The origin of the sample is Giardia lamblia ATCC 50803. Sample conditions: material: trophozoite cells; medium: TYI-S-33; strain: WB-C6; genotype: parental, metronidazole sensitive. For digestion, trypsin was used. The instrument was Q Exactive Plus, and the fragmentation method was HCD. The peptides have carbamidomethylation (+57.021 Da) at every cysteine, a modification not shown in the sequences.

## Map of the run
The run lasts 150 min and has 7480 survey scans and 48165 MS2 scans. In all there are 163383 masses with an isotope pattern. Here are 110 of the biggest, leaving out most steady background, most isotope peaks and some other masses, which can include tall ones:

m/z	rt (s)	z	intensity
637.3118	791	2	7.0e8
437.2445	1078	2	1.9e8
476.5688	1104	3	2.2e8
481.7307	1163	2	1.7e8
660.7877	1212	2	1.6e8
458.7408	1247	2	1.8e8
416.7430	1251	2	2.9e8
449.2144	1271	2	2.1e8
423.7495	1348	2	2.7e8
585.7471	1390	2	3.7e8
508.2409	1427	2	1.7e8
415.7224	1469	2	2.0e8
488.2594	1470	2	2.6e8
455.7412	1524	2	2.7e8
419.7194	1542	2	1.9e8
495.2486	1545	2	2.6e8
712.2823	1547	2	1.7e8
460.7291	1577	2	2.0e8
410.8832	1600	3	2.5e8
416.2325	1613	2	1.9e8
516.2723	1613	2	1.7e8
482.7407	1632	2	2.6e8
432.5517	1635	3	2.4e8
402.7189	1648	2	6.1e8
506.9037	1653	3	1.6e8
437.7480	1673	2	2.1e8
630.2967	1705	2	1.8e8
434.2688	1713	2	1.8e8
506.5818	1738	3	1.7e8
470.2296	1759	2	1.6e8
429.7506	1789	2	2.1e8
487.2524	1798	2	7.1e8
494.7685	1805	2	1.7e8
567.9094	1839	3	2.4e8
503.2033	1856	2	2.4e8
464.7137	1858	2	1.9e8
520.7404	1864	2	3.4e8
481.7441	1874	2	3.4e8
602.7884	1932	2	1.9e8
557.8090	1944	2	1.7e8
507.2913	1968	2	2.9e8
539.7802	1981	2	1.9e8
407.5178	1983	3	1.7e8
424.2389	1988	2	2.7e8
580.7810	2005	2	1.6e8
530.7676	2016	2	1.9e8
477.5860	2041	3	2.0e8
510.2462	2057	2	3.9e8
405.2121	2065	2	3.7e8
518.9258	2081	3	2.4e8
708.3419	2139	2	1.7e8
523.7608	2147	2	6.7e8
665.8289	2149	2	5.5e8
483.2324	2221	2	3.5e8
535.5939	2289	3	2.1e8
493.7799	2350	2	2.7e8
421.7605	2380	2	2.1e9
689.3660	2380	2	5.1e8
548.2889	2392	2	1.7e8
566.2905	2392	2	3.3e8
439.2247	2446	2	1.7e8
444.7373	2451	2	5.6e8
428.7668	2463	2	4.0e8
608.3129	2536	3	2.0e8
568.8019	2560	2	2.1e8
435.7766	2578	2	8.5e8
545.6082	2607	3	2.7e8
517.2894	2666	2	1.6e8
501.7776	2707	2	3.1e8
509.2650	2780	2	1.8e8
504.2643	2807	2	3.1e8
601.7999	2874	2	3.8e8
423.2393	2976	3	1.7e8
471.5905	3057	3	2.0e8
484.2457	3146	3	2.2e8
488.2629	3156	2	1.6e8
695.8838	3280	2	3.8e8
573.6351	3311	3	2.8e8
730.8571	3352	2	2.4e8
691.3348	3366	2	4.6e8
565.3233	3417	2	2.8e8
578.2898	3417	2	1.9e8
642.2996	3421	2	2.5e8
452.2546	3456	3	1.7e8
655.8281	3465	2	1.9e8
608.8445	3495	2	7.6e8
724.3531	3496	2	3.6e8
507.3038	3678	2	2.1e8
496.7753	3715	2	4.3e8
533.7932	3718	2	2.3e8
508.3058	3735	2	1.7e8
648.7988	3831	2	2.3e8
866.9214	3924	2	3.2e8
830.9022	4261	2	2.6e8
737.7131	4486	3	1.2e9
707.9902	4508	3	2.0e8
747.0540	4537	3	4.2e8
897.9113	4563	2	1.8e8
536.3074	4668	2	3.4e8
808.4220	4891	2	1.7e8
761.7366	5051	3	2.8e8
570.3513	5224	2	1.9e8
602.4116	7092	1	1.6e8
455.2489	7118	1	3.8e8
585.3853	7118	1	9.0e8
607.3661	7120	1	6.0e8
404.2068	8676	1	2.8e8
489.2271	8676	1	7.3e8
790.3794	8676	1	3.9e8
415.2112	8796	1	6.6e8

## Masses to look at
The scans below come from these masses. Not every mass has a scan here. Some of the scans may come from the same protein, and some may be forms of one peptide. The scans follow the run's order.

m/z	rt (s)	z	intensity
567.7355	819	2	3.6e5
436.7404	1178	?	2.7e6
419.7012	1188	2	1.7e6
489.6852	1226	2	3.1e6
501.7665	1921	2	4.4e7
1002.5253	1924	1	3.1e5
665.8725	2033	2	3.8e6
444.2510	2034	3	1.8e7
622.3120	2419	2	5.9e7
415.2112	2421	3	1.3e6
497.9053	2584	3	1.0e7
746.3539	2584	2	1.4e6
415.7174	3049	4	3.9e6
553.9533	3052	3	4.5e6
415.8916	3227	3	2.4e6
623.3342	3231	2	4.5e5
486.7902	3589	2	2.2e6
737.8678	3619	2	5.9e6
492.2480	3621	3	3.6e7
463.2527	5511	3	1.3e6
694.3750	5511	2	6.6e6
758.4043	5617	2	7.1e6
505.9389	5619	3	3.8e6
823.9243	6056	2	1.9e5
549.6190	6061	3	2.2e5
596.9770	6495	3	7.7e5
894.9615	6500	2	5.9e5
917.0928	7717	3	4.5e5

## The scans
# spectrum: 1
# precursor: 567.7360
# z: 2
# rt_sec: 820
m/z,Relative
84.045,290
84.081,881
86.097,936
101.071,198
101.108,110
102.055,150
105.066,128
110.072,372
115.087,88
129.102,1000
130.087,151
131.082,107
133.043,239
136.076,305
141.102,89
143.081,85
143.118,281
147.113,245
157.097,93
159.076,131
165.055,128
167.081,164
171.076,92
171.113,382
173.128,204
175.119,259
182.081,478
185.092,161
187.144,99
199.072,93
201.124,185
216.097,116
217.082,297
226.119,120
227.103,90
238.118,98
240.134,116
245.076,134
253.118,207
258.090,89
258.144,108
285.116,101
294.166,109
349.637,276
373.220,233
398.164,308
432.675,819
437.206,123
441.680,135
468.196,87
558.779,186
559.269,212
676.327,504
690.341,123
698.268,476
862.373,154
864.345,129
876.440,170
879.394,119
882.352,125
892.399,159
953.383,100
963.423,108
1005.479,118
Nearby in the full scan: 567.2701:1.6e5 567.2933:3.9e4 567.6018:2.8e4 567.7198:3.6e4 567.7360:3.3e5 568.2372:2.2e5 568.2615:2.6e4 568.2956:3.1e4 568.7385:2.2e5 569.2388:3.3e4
Ions assigned:
84.045 → imm(E-H2O)
102.055 → imm(E)
110.072 → imm(H)
133.043 → imm(C(cam))
136.076 → imm(Y)
182.081 → y1
253.118 → y2
285.116 → b4(2+)
294.166 → b2
349.637 → b5(2+)
398.164 → b6(2+)
432.675 → b7-H2O(2+)
437.206 → y4
441.680 → b7(2+)
468.196 → b8-H2O(2+)
698.268 → b5
864.345 → b7-H2O
882.352 → b7
953.383 → b8
Ranked matches:
  RHCDEPSAY (prob. 0.99)

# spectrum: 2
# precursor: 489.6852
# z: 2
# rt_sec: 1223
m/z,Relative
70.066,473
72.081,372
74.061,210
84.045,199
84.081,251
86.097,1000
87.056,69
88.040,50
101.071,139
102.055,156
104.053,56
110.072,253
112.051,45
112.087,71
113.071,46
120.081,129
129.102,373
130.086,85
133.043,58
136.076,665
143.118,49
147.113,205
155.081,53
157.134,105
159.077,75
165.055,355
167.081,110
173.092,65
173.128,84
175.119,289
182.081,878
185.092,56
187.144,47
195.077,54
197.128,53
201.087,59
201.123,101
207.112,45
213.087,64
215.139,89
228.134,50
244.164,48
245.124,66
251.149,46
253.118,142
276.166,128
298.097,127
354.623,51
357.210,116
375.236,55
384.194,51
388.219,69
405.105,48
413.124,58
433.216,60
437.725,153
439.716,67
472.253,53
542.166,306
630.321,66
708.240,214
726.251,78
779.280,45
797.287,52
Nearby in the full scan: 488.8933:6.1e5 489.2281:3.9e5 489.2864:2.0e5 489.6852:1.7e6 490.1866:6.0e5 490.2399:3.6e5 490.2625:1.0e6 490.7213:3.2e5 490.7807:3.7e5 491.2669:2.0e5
Relative to scan 1, this peptide measures about 156.10 Da lighter. The peaks in common include that scan's y1 and y2. Shifted by that mass: that scan's b5 to 542.166 (b4 here), b7 to 726.251 (b6 here), b8 to 797.287 (b7 here).
Ions assigned:
70.066 → imm(P)
84.045 → imm(E-H2O)
88.040 → imm(D)
102.055 → imm(E)
110.072 → imm(H)
133.043 → imm(C(cam))
136.076 → imm(Y)
182.081 → y1
253.118 → y2
298.097 → b2
354.623 → b6-H2O(2+)
405.105 → CDE internal
413.124 → b3
542.166 → b4
708.240 → b6-H2O
726.251 → b6
779.280 → b7-H2O
797.287 → b7
Ranked matches:
  HCDEPSAY (prob. 0.98)

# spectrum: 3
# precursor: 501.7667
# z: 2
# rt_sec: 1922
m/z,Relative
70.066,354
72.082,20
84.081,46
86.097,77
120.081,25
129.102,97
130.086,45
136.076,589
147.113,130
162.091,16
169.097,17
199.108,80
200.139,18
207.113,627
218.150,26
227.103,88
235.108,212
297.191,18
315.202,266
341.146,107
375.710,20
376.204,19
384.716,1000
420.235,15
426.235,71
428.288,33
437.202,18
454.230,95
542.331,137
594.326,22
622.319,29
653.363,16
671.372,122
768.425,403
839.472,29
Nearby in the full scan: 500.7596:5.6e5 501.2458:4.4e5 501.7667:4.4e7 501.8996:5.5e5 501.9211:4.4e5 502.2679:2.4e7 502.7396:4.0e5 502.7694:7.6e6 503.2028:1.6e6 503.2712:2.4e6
Ions assigned:
70.066 → imm(P)
84.081 → imm(K-NH3)
86.097 → imm(L/I)
129.102 → y1-H2O
130.086 → y1-NH3
136.076 → imm(Y)
147.113 → y1
169.097 → AP internal
199.108 → PE-CO internal
200.139 → y2-H2O
207.113 → a2
218.150 → y2
227.103 → PE internal
235.108 → b2
297.191 → y3-H2O
315.202 → y3
341.146 → PEN internal
375.710 → y7-H2O(2+)
376.204 → y7-NH3(2+)
384.716 → y7(2+)
420.235 → y8(2+)
428.288 → y4
454.230 → PENL internal
542.331 → y5
622.319 → PENLPA internal
653.363 → y6-H2O
671.372 → y6
768.425 → y7
Ranked matches:
  YAPENLPAK (prob. 0.99)

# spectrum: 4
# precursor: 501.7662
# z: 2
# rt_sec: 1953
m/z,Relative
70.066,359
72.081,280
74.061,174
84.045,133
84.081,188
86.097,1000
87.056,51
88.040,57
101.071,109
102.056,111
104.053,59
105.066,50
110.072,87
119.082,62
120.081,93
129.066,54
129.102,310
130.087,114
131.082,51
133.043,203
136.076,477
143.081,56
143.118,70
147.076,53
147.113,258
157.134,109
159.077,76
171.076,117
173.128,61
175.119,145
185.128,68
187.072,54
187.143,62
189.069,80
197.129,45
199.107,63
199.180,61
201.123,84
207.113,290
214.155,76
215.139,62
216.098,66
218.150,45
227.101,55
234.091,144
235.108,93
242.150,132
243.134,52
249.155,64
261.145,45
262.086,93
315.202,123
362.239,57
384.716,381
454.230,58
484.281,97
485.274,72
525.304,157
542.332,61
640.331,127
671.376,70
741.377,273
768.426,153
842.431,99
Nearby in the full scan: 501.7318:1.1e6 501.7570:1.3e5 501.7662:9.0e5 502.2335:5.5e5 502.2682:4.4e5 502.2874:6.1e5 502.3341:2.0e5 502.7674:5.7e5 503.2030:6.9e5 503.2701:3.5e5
Same precursor as scan 3. Recurring here: that scan's b2, y1, y2, y3, y5, y6, y7 and y7(2+).
Ions assigned:
70.066 → imm(P)
84.045 → imm(E-H2O)
84.081 → imm(K-NH3)
86.097 → imm(L/I)
87.056 → imm(N)
102.056 → imm(E)
129.102 → y1-H2O
130.087 → y1-NH3
136.076 → imm(Y)
147.113 → y1
199.107 → PE-CO internal
201.123 → y2-NH3
207.113 → a2
218.150 → y2
227.101 → PE internal
235.108 → b2
315.202 → y3
384.716 → y7(2+)
454.230 → PENL internal
525.304 → y5-NH3
542.332 → y5
671.376 → y6
768.426 → y7
Ranked matches:
  YAPENLPAK (prob. 0.99)

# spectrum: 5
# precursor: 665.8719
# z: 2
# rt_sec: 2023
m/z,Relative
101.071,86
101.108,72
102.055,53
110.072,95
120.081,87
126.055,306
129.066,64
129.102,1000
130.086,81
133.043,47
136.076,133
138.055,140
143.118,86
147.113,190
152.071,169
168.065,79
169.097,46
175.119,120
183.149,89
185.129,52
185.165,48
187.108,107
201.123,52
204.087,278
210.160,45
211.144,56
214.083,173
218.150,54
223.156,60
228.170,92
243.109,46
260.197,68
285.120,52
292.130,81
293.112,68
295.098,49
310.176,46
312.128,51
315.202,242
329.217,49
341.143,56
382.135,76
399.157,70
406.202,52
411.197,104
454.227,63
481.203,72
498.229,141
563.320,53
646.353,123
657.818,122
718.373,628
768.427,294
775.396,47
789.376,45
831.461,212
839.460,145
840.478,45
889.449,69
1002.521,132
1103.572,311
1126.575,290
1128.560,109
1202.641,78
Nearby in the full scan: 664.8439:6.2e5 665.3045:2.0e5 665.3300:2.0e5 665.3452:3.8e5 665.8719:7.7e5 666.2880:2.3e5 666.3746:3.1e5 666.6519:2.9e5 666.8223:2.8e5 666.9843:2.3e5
Compared with scan 3, the neutral mass is about 328.21 Da heavier. Shared peaks include that scan's y1, y2, y3 and y7. Moved by the same mass: that scan's b2 to 563.320 (b5 here).
Ions assigned:
101.108 → a1
102.055 → imm(E)
129.102 → y1-H2O
130.086 → y1-NH3
136.076 → imm(Y)
147.113 → y1
201.123 → y2-NH3
210.160 → b2-H2O
211.144 → b2-NH3
218.150 → y2
228.170 → b2
315.202 → y3
329.217 → b3
341.143 → PEN internal
454.227 → PENL internal
563.320 → b5
768.427 → y7
839.460 → y8
1002.521 → y9
1103.572 → y10
1202.641 → y11
Ranked matches:
  KVTYAPENLPAK (prob. 0.99)

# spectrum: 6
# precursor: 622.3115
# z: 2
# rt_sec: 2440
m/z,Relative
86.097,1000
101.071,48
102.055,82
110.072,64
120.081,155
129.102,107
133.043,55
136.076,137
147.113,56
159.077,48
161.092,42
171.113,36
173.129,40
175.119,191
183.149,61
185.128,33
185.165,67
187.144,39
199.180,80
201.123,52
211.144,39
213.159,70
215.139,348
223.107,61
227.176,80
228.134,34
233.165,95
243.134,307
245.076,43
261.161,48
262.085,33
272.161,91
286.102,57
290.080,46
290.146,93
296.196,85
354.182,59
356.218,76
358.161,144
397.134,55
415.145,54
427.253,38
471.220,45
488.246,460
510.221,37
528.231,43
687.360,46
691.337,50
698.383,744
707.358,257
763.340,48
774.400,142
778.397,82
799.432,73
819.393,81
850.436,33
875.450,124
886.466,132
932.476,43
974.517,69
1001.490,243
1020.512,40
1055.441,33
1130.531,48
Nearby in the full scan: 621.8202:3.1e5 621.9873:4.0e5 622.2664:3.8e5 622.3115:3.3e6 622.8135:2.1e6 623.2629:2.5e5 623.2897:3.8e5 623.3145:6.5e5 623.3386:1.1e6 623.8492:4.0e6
Ions assigned:
86.097 → imm(L/I)
102.055 → imm(E)
175.119 → y1
183.149 → PI-CO internal
211.144 → PI internal
215.139 → a2
243.134 → b2
245.076 → ED internal
290.146 → y2
358.161 → b3
471.220 → y4-NH3
488.246 → y4
528.231 → b5-H2O
698.383 → y6
799.432 → y7
886.466 → y8
1001.490 → y9
1130.531 → y10
Ranked matches:
  IEDSTPIPTDR (prob. 0.99)

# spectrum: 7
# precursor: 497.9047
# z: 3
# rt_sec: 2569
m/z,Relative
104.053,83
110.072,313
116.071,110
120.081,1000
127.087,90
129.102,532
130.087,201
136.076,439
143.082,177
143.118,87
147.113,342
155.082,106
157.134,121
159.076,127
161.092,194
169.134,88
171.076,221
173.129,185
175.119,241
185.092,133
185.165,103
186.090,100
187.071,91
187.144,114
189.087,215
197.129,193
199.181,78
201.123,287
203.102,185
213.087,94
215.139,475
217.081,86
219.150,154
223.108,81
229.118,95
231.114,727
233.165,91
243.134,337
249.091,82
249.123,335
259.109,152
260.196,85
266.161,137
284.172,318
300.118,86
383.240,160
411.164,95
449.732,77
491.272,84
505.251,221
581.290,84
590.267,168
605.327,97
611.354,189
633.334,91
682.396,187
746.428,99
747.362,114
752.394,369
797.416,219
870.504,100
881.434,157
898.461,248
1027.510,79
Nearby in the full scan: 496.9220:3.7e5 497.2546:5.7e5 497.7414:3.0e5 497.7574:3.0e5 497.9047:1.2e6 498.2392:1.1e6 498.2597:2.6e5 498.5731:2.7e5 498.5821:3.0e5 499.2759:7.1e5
Ions assigned:
110.072 → imm(H)
120.081 → imm(F)
129.102 → y1-H2O
130.087 → y1-NH3
147.113 → y1
249.123 → a2
259.109 → b2-H2O
266.161 → y2-H2O
284.172 → y2
383.240 → y3
449.732 → y8(2+)
505.251 → y9-H2O(2+)
611.354 → y5
682.396 → y6
797.416 → y7
881.434 → y8-NH3
898.461 → y8
1027.510 → y9
Ranked matches:
  EFSTETDADIVHK (prob. 0.99)

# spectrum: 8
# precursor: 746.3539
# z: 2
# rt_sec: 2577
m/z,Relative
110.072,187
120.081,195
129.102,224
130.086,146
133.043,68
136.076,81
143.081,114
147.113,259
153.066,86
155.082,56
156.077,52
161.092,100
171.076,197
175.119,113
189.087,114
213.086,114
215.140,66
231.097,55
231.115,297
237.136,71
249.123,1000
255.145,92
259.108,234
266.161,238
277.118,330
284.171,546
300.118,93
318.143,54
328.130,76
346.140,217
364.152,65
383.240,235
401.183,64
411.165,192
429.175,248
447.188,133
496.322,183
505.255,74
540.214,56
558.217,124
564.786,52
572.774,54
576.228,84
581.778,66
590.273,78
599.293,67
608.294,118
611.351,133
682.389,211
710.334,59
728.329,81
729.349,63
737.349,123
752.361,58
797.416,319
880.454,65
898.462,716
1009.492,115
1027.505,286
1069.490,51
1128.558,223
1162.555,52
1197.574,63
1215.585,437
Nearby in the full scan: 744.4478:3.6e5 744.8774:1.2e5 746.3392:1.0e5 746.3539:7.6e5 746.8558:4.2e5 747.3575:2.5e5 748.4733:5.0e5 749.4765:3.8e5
The same neutral mass as scan 7, in a different charge state and at about the same time. Recurring here: scan 7's y1, y2, y3, y5, y6, y7, y8 and y9.
Ions assigned:
110.072 → imm(H)
120.081 → imm(F)
129.102 → y1-H2O
130.086 → y1-NH3
147.113 → y1
161.092 → ST-CO internal
171.076 → ST-H2O internal
189.087 → ST internal
213.086 → TE-H2O internal
231.097 → TE internal
237.136 → VH internal
249.123 → a2
259.108 → b2-H2O
266.161 → y2-H2O
277.118 → b2
284.171 → y2
346.140 → b3-H2O
364.152 → b3
383.240 → y3
447.188 → b4-H2O
496.322 → y4
505.255 → y9-H2O(2+)
576.228 → b5-H2O
599.293 → y11-H2O(2+)
608.294 → y11(2+)
611.351 → y5
682.389 → y6
737.349 → precursor-H2O(2+)
797.416 → y7
880.454 → y8-H2O
898.462 → y8
1009.492 → y9-H2O
1027.505 → y9
1128.558 → y10
1197.574 → y11-H2O
1215.585 → y11
Ranked matches:
  EFSTETDADIVHK (prob. 0.99)

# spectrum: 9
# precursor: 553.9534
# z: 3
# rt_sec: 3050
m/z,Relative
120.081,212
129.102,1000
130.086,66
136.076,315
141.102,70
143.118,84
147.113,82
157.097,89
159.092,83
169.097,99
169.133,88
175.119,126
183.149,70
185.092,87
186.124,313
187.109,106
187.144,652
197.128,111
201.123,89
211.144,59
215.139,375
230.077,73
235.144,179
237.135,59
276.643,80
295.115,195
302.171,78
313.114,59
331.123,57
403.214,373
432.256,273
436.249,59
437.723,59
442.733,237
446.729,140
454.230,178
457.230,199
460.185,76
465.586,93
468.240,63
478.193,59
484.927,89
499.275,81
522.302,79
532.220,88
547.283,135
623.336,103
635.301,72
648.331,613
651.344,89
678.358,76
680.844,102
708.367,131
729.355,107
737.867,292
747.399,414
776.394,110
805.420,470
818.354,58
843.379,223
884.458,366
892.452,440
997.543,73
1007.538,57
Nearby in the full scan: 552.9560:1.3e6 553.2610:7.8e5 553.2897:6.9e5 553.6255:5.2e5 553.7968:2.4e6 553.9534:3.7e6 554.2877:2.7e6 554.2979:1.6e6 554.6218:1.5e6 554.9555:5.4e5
Ions assigned:
120.081 → imm(F)
169.097 → b2-NH3
175.119 → y1
186.124 → b2
313.114 → NDT-H2O internal
331.123 → NDT internal
432.256 → y4
442.733 → y8(2+)
454.230 → y12(3+)
457.230 → b8(2+)
478.193 → NDTF internal
499.275 → y9(2+)
547.283 → y5
623.336 → y11(2+)
648.331 → y6
680.844 → y12(2+)
729.355 → y13-NH3(2+)
737.867 → y13(2+)
747.399 → y7
776.394 → b7
884.458 → y8
997.543 → y9
Ranked matches:
  GKNDTFIHVTDLSGR (prob. 0.99)

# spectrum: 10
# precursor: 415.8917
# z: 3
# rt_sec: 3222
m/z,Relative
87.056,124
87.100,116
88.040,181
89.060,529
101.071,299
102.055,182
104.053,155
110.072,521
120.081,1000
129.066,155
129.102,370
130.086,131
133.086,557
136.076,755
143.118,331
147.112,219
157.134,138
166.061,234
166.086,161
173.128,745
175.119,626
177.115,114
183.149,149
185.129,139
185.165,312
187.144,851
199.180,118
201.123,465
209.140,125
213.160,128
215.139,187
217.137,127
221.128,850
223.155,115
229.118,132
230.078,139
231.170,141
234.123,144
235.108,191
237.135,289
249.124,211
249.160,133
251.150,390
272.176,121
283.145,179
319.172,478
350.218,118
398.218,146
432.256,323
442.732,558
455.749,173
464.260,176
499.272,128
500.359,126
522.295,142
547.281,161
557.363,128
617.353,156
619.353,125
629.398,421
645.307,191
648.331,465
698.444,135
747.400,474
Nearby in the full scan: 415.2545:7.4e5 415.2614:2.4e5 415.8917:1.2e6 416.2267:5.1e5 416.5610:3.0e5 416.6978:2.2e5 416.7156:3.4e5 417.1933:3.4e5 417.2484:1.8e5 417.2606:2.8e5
Compared with scan 9, the neutral mass is about 414.19 Da lighter. The peaks in common include scan 9's y1, y4, y5, y6, y7 and y8(2+).
Ions assigned:
88.040 → imm(D)
110.072 → imm(H)
120.081 → imm(F)
175.119 → y1
221.128 → a2
249.124 → b2
319.172 → y3
350.218 → IHV internal
398.218 → FIH internal
432.256 → y4
442.732 → y8(2+)
547.281 → y5
648.331 → y6
747.400 → y7
Ranked matches:
  TFIHVTDLSGR (prob. 0.99)

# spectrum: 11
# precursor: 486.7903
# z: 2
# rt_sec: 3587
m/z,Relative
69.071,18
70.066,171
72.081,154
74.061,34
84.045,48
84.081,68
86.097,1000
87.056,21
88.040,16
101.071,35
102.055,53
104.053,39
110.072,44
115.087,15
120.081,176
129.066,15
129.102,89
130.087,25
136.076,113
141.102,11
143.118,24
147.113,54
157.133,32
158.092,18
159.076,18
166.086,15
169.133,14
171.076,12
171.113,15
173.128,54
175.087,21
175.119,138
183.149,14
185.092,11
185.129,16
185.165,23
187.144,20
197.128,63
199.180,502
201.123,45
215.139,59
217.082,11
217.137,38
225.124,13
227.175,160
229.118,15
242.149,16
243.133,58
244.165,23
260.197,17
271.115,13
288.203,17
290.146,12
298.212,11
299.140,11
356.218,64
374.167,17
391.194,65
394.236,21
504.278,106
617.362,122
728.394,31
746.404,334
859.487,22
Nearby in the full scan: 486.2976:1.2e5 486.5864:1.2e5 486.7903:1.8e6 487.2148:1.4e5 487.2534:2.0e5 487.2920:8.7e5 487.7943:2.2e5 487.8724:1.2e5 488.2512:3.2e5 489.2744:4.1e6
Ions assigned:
74.061 → imm(T)
84.045 → imm(E-H2O)
86.097 → imm(L/I)
88.040 → imm(D)
102.055 → imm(E)
158.092 → y1-NH3
175.119 → y1
187.144 → IT-CO internal
197.128 → IT-H2O internal
199.180 → a2
215.139 → IT internal
217.082 → TD internal
225.124 → IE-H2O internal
227.175 → b2
243.133 → IE internal
290.146 → y2
356.218 → b3
374.167 → y3-NH3
391.194 → y3
504.278 → y4
617.362 → y5
728.394 → y6-H2O
746.404 → y6
859.487 → y7
Ranked matches:
  LIEIITDR (prob. 0.99)

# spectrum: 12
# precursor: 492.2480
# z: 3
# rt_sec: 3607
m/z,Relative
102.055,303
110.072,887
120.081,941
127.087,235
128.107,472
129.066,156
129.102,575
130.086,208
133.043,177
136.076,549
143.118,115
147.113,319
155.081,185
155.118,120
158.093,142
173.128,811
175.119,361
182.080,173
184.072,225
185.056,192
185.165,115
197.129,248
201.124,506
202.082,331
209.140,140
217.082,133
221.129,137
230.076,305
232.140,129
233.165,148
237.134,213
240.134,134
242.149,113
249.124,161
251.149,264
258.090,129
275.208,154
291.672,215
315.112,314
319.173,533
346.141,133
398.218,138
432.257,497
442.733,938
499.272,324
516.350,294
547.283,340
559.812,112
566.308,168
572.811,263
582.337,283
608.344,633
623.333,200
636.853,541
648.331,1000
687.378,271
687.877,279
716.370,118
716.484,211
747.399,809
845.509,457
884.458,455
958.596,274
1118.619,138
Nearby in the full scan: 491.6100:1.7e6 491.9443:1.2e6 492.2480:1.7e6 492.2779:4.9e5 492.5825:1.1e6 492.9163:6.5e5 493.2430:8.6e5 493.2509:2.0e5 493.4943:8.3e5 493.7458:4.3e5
Relative to scan 9, the neutral mass is about 185.12 Da lighter. Recurring here: that scan's y4, y5, y6, y7, y8, y8(2+), y9(2+) and y11(2+).
Ions assigned:
110.072 → imm(H)
120.081 → imm(F)
158.093 → y1-NH3
175.119 → y1
202.082 → a2
209.140 → HV-CO internal
217.082 → DT internal
221.129 → TF-CO internal
230.076 → b2
232.140 → y2
237.134 → HV internal
249.124 → TF internal
251.149 → IH internal
319.173 → y3
398.218 → FIH internal
432.257 → y4
442.733 → y8(2+)
499.272 → y9(2+)
547.283 → y5
572.811 → y10(2+)
623.333 → y11(2+)
648.331 → y6
747.399 → y7
884.458 → y8
Ranked matches:
  NDTFIHVTDLSGR (prob. 0.99)
Likely interfering peptide: VTGPCIESILQKK, 3+, precursor 491.61. Ions: y1 147.113, b2 201.124, y2 275.208, y4 516.350, y7 845.509, y8 958.596, y9 1118.619

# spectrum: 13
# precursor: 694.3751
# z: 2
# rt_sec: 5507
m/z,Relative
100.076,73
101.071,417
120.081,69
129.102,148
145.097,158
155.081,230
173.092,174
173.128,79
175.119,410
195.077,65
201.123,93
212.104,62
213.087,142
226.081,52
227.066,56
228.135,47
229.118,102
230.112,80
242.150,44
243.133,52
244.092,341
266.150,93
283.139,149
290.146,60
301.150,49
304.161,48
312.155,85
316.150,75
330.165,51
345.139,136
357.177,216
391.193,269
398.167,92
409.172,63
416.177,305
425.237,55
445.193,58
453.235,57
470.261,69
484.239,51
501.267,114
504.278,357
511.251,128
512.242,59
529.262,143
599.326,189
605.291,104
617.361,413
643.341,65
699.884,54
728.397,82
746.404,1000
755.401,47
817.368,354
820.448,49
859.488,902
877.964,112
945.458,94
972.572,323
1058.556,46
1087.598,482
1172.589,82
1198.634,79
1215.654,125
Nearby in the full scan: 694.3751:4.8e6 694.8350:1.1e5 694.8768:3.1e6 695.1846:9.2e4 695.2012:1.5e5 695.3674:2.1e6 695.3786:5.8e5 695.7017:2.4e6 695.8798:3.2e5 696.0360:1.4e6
Compared with scan 11, this peptide measures about 415.17 Da heavier. The peaks in common include scan 11's y1, y2, y3, y4, y5, y6 and y7.
Ions assigned:
101.071 → imm(Q)
145.097 → a2
155.081 → b2-H2O
173.092 → b2
175.119 → y1
201.123 → DL-CO internal
212.104 → TQ-H2O internal
229.118 → DL internal
230.112 → TQ internal
243.133 → IE internal
244.092 → QD internal
283.139 → b3-H2O
290.146 → y2
301.150 → b3
312.155 → ITD-H2O internal
330.165 → ITD internal
345.139 → TQD internal
357.177 → QDL internal
391.193 → y3
398.167 → b4-H2O
416.177 → b4
470.261 → QDLI internal
501.267 → a5
504.278 → y4
511.251 → b5-H2O
529.262 → b5
599.326 → y10-H2O(2+)
617.361 → y5
728.397 → y6-H2O
746.404 → y6
859.488 → y7
972.572 → y8
1087.598 → y9
1198.634 → y10-NH3
1215.654 → y10
Ranked matches:
  ATQDLIEIITDR (prob. 0.99)

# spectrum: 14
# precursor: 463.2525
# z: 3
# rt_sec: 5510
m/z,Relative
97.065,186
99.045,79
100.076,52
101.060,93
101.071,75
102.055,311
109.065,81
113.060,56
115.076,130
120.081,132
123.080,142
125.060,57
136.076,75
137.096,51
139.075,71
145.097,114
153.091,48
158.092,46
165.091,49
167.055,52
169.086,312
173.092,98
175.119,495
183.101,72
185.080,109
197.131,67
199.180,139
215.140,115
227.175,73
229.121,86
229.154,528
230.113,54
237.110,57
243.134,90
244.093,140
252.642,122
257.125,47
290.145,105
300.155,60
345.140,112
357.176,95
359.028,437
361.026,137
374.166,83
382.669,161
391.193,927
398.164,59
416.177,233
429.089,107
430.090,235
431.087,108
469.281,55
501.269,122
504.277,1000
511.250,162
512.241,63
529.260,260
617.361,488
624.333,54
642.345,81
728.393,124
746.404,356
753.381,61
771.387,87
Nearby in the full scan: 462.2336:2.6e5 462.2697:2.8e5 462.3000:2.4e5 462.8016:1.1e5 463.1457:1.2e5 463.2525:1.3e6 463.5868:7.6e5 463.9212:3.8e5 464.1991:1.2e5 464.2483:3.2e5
Same neutral mass as scan 13, in a different charge state and at about the same time. Recurring here: scan 13's b4, b5, y1, y2, y3, y4, y5 and y6.
Ions assigned:
101.071 → imm(Q)
102.055 → imm(E)
145.097 → a2
158.092 → y1-NH3
173.092 → b2
175.119 → y1
199.180 → LI-CO internal
215.140 → IT internal
227.175 → LI internal
230.113 → TQ internal
243.134 → IE internal
244.093 → QD internal
252.642 → y4(2+)
290.145 → y2
345.140 → TQD internal
357.176 → QDL internal
374.166 → y3-NH3
391.193 → y3
398.164 → b4-H2O
416.177 → b4
501.269 → a5
504.277 → y4
511.250 → b5-H2O
529.260 → b5
617.361 → y5
624.333 → b6-H2O
642.345 → b6
728.393 → y6-H2O
746.404 → y6
753.381 → b7-H2O
771.387 → b7
Ranked matches:
  ATQDLIEIITDR (prob. 0.99)

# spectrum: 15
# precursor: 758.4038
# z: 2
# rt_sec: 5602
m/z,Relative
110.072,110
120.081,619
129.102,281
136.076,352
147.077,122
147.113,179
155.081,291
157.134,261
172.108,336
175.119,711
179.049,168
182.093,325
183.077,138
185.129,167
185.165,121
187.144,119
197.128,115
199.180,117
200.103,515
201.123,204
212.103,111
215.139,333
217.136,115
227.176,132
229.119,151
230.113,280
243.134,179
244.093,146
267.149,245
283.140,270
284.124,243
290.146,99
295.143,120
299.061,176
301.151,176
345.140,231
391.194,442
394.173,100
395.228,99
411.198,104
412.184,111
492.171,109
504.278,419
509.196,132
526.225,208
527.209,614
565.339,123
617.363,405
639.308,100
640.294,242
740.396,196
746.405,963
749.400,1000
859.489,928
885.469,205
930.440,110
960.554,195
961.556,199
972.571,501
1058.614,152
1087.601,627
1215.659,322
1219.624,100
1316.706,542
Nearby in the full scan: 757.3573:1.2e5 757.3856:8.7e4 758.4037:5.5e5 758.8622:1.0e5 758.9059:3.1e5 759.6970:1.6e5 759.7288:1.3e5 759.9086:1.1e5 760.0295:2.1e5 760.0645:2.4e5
Relative to scan 14, this peptide measures about 128.06 Da heavier. Recurring here: that scan's y1, y2, y3, y4, y5 and y6. Shifted by that mass: scan 14's b2 to 301.151 (b3 here).
Ions assigned:
172.108 → a2
175.119 → y1
182.093 → b2-H2O
183.077 → b2-NH3
187.144 → IT-CO internal
197.128 → IT-H2O internal
199.180 → LI-CO internal
200.103 → b2
201.123 → DL-CO internal
212.103 → TQ-H2O internal
215.139 → IT internal
227.176 → LI internal
229.119 → DL internal
230.113 → TQ internal
243.134 → IE internal
244.093 → QD internal
283.140 → b3-H2O
284.124 → b3-NH3
290.146 → y2
301.151 → b3
345.140 → TQD internal
391.194 → y3
411.198 → b4-H2O
412.184 → b4-NH3
504.278 → y4
526.225 → b5-H2O
527.209 → b5-NH3
617.363 → y5
639.308 → b6-H2O
640.294 → b6-NH3
746.405 → y6
749.400 → precursor-H2O(2+)
859.489 → y7
972.571 → y8
1087.601 → y9
1215.659 → y10
1316.706 → y11
Ranked matches:
  QATQDLIEIITDR (prob. 0.99)

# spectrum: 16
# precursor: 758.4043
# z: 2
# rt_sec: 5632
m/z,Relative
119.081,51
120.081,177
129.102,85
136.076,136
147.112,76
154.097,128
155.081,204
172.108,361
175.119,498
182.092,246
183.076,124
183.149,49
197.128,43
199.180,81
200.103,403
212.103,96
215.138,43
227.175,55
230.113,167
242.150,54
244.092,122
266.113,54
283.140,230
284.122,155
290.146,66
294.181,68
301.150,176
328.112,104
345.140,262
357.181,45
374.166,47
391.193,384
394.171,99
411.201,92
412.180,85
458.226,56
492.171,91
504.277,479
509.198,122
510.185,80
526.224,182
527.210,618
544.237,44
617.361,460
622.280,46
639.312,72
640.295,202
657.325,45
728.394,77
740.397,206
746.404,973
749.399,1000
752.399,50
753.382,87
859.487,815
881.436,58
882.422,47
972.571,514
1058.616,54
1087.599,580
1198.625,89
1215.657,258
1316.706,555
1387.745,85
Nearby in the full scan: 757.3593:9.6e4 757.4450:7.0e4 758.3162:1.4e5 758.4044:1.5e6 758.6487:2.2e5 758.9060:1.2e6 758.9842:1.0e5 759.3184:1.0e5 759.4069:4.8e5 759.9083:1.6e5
Same precursor as scan 15. The peaks in common include scan 15's y4, y5, y6, y7, y8, y9, y10 and y11.
Ions assigned:
172.108 → a2
175.119 → y1
182.092 → b2-H2O
183.076 → b2-NH3
197.128 → IT-H2O internal
199.180 → LI-CO internal
200.103 → b2
212.103 → TQ-H2O internal
215.138 → IT internal
227.175 → LI internal
230.113 → TQ internal
244.092 → QD internal
283.140 → b3-H2O
284.122 → b3-NH3
290.146 → y2
301.150 → b3
345.140 → TQD internal
374.166 → y3-NH3
391.193 → y3
411.201 → b4-H2O
412.180 → b4-NH3
458.226 → TQDL internal
504.277 → y4
526.224 → b5-H2O
527.210 → b5-NH3
544.237 → b5
617.361 → y5
639.312 → b6-H2O
640.295 → b6-NH3
657.325 → b6
728.394 → y6-H2O
746.404 → y6
749.399 → precursor-H2O(2+)
752.399 → b7-H2O
753.382 → b7-NH3
859.487 → y7
881.436 → b8-H2O
882.422 → b8-NH3
972.571 → y8
1087.599 → y9
1198.625 → y10-NH3
1215.657 → y10
1316.706 → y11
1387.745 → y12
Ranked matches:
  QATQDLIEIITDR (prob. 0.99)

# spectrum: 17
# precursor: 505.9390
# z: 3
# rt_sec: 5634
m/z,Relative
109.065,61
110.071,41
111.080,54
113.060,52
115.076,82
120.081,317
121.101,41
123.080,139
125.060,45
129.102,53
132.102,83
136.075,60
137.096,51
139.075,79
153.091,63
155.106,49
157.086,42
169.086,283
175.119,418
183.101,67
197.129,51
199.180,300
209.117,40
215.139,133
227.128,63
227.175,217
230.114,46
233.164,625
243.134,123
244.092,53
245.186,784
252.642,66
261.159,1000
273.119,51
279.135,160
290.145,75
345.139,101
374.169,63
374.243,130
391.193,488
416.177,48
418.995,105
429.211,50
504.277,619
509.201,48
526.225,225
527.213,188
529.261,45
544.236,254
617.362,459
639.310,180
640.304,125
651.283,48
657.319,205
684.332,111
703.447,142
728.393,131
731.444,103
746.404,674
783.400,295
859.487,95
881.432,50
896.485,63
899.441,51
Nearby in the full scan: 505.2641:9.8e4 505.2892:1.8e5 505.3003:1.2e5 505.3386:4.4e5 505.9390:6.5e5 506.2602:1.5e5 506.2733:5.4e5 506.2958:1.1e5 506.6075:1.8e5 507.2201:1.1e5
The same neutral mass as scan 16, in a different charge state and at about the same time. Shared peaks include that scan's b6, y1, y2, y3, y4, y5, y6 and y7.
Ions assigned:
175.119 → y1
197.129 → IT-H2O internal
199.180 → LI-CO internal
215.139 → IT internal
227.175 → LI internal
230.114 → TQ internal
243.134 → IE internal
244.092 → QD internal
252.642 → y4(2+)
273.119 → y2-NH3
290.145 → y2
345.139 → TQD internal
374.169 → y3-NH3
391.193 → y3
416.177 → ATQD internal
429.211 → b4
504.277 → y4
526.225 → b5-H2O
527.213 → b5-NH3
544.236 → b5
617.362 → y5
639.310 → b6-H2O
657.319 → b6
728.393 → y6-H2O
746.404 → y6
859.487 → y7
881.432 → b8-H2O
899.441 → b8
Ranked matches:
  QATQDLIEIITDR (prob. 0.99)

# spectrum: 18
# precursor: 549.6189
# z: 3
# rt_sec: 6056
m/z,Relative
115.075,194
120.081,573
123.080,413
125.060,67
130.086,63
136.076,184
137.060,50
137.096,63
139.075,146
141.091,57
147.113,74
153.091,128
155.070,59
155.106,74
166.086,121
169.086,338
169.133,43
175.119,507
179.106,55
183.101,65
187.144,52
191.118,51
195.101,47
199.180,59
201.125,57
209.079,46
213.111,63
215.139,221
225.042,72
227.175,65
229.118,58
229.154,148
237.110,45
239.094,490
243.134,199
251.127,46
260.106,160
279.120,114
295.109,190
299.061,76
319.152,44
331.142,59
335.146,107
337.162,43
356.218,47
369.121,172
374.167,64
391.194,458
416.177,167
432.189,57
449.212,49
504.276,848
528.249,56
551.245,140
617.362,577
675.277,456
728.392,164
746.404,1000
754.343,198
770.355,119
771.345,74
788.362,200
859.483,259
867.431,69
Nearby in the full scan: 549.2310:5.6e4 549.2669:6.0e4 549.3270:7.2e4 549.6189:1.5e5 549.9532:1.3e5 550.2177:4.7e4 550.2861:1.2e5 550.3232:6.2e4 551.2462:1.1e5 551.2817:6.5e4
Relative to scan 17, the neutral mass is about 131.04 Da heavier. Shared peaks include that scan's y1, y3, y4, y5, y6 and y7. Shifted by that mass: scan 17's b5 to 675.277 (b6 here), b6 to 788.362 (b7 here).
Ions assigned:
175.119 → y1
187.144 → IT-CO internal
199.180 → LI-CO internal
201.125 → DL-CO internal
215.139 → IT internal
227.175 → LI internal
229.118 → DL internal
243.134 → IE internal
260.106 → b2
331.142 → b3
356.218 → LIE internal
374.167 → y3-NH3
391.194 → y3
416.177 → ATQD internal
432.189 → b4
504.276 → y4
617.362 → y5
675.277 → b6
728.392 → y6-H2O
746.404 → y6
770.355 → b7-H2O
771.345 → b7-NH3
788.362 → b7
859.483 → y7
Ranked matches:
  MQATQDLIEIITDR (prob. 0.99)

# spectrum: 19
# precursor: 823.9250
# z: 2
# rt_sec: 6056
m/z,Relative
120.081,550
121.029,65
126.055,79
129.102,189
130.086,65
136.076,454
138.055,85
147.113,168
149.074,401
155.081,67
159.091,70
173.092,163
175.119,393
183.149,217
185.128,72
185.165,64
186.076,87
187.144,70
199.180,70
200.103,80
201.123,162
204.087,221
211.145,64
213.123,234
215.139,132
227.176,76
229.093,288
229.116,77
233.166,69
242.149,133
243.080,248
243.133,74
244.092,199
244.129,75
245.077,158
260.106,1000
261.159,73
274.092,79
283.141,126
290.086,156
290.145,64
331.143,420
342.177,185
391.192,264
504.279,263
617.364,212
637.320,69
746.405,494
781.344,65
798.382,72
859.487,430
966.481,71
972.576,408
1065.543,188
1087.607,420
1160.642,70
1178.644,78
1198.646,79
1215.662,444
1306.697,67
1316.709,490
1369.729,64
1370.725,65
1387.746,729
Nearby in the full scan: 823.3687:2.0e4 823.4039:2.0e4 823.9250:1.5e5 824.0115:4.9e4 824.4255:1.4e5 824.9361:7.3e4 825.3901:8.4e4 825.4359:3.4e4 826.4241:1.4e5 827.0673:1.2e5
Same neutral mass as scan 18, at another charge and at about the same time. Shared peaks include that scan's b2, b3, y1, y3, y4, y5, y6 and y7.
Ions assigned:
155.081 → AT-H2O internal
173.092 → AT internal
175.119 → y1
187.144 → IT-CO internal
199.180 → LI-CO internal
200.103 → QA internal
215.139 → IT internal
227.176 → LI internal
243.080 → b2-NH3
243.133 → IE internal
244.092 → QD internal
260.106 → b2
290.145 → y2
331.143 → b3
391.192 → y3
504.279 → y4
617.364 → y5
746.405 → y6
859.487 → y7
972.576 → y8
1087.607 → y9
1198.646 → y10-NH3
1215.662 → y10
1316.709 → y11
1369.729 → y12-H2O
1370.725 → y12-NH3
1387.746 → y12
Ranked matches:
  MQATQDLIEIITDR (prob. 0.99)

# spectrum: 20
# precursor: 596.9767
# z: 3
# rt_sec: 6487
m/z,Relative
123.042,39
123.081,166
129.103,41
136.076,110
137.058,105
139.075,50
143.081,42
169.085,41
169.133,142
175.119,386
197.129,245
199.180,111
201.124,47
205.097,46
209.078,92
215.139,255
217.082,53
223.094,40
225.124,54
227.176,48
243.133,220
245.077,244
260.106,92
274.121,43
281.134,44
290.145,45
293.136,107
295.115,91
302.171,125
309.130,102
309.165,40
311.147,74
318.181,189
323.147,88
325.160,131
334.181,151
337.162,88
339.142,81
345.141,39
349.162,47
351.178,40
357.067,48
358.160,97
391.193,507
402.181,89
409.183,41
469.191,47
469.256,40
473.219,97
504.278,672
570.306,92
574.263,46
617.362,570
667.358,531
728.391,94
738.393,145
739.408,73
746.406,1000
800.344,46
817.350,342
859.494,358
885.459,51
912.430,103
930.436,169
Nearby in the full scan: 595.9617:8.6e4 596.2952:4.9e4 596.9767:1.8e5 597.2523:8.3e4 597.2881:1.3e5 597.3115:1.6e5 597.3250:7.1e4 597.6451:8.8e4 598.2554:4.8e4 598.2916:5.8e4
Compared with scan 19, this peptide measures about 142.07 Da heavier. Shared peaks include that scan's y1, y2, y3, y4, y5, y6 and y7. Shifted by that mass: that scan's b2 to 402.181 (b4 here), b3 to 473.219 (b5 here).
Ions assigned:
143.081 → b2
175.119 → y1
197.129 → IT-H2O internal
199.180 → LI-CO internal
215.139 → IT internal
217.082 → TD internal
225.124 → IE-H2O internal
227.176 → LI internal
243.133 → IE internal
260.106 → MQ internal
274.121 → b3
290.145 → y2
345.141 → TQD internal
391.193 → y3
402.181 → b4
473.219 → b5
504.278 → y4
574.263 → b6
617.362 → y5
728.391 → y6-H2O
746.406 → y6
817.350 → b8
859.494 → y7
912.430 → b9-H2O
930.436 → b9
Ranked matches:
  AAMQATQDLIEIITDR (prob. 0.99)

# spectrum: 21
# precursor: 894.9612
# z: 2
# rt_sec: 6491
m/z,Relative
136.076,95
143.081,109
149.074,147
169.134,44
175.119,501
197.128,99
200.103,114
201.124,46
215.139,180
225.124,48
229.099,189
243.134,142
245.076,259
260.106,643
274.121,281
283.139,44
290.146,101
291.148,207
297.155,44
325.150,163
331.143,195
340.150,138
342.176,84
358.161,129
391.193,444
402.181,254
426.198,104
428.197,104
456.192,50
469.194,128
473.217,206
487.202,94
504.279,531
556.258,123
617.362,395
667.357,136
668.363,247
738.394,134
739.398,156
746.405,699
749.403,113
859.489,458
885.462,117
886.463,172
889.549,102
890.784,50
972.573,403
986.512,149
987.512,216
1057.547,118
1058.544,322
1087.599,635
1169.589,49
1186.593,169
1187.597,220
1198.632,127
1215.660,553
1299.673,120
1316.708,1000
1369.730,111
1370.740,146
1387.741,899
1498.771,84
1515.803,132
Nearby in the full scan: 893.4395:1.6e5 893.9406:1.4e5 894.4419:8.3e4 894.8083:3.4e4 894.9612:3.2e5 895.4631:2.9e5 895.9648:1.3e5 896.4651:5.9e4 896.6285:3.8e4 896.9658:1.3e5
The same neutral mass as scan 20, in a different charge state and at about the same time. Recurring here: that scan's b5, y1, y2, y3, y4, y5, y6 and y7.
Ions assigned:
143.081 → b2
175.119 → y1
197.128 → IT-H2O internal
200.103 → QA internal
215.139 → IT internal
225.124 → IE-H2O internal
243.134 → IE internal
260.106 → MQ internal
274.121 → b3
290.146 → y2
331.143 → AMQ internal
391.193 → y3
402.181 → b4
456.192 → b5-NH3
473.217 → b5
504.279 → y4
556.258 → b6-H2O
617.362 → y5
746.405 → y6
749.403 → y13-H2O(2+)
859.489 → y7
972.573 → y8
1087.599 → y9
1198.632 → y10-NH3
1215.660 → y10
1299.673 → y11-NH3
1316.708 → y11
1369.730 → y12-H2O
1370.740 → y12-H2O iso1
1387.741 → y12
1498.771 → y13-NH3
1515.803 → y13
Ranked matches:
  AAMQATQDLIEIITDR (prob. 0.99)

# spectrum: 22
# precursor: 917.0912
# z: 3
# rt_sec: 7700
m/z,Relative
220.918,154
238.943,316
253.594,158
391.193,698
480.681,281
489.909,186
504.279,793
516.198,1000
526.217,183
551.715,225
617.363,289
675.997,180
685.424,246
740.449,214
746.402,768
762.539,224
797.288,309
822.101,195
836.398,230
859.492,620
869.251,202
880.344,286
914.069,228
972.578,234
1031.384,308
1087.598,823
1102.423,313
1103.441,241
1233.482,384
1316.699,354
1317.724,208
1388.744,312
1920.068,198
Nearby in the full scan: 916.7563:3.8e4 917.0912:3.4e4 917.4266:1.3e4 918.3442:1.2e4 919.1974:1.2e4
Ions assigned:
391.193 → y3
480.681 → b8(2+)
504.279 → y4
516.198 → b9(2+)
551.715 → b10(2+)
617.363 → y5
746.402 → y6
797.288 → b7
859.492 → y7
880.344 → b16-NH3(2+)
972.578 → y8
1031.384 → b9
1087.598 → y9
1102.423 → b10
1233.482 → b11
1316.699 → y11
Ranked matches:
  HCDEPSAYAAMQATQDLIEIITDR selected as M+1 (prob. 0.99)

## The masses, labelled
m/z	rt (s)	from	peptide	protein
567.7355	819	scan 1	RHCDEPSAY	Ribosomal protein S14 (E2RU83)
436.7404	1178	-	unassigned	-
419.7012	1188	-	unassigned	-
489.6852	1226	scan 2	HCDEPSAY	Ribosomal protein S14 (E2RU83)
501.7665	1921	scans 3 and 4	YAPENLPAK	Ribosomal protein S14 (E2RU83)
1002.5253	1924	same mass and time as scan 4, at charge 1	YAPENLPAK	Ribosomal protein S14 (E2RU83)
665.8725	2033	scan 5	KVTYAPENLPAK	Ribosomal protein S14 (E2RU83)
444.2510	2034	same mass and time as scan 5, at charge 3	KVTYAPENLPAK	Ribosomal protein S14 (E2RU83)
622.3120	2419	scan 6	IEDSTPIPTDR	Ribosomal protein S14 (E2RU83)
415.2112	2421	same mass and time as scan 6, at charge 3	IEDSTPIPTDR	Ribosomal protein S14 (E2RU83)
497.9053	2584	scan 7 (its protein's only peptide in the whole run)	EFSTETDADIVHK	Eukaryotic translation initiation factor 1A (A8BAD9) (rests on one peptide)
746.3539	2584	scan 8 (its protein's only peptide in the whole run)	EFSTETDADIVHK	Eukaryotic translation initiation factor 1A (A8BAD9) (rests on one peptide)
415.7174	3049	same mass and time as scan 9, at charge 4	GKNDTFIHVTDLSGR	Ribosomal protein S14 (E2RU83)
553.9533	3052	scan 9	GKNDTFIHVTDLSGR	Ribosomal protein S14 (E2RU83)
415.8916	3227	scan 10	TFIHVTDLSGR	Ribosomal protein S14 (E2RU83)
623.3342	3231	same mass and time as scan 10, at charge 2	TFIHVTDLSGR	Ribosomal protein S14 (E2RU83)
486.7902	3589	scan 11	LIEIITDR	Ribosomal protein S14 (E2RU83)
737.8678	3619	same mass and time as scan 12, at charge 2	NDTFIHVTDLSGR	Ribosomal protein S14 (E2RU83)
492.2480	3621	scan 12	NDTFIHVTDLSGR	Ribosomal protein S14 (E2RU83)
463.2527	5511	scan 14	ATQDLIEIITDR	Ribosomal protein S14 (E2RU83)
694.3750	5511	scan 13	ATQDLIEIITDR	Ribosomal protein S14 (E2RU83)
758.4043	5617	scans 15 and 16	QATQDLIEIITDR	Ribosomal protein S14 (E2RU83)
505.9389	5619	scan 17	QATQDLIEIITDR	Ribosomal protein S14 (E2RU83)
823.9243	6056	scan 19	MQATQDLIEIITDR	Ribosomal protein S14 (E2RU83)
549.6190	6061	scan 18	MQATQDLIEIITDR	Ribosomal protein S14 (E2RU83)
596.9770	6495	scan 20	AAMQATQDLIEIITDR	Ribosomal protein S14 (E2RU83)
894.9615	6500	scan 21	AAMQATQDLIEIITDR	Ribosomal protein S14 (E2RU83)
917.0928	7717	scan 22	HCDEPSAYAAMQATQDLIEIITDR selected as M+1	Ribosomal protein S14 (E2RU83)

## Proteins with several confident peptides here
- Scans 1, 2, 3, 4, 5, 6, 9, 10, 11, 12, 13, 14, 15, 16, 17, 18, 19, 20, 21 and 22: 14 peptides of Ribosomal protein S14 (GL50803_007878, E2RU83). These scans cover residues 4-15, 30-44, 58-82 and 123-133 of its 145 residues.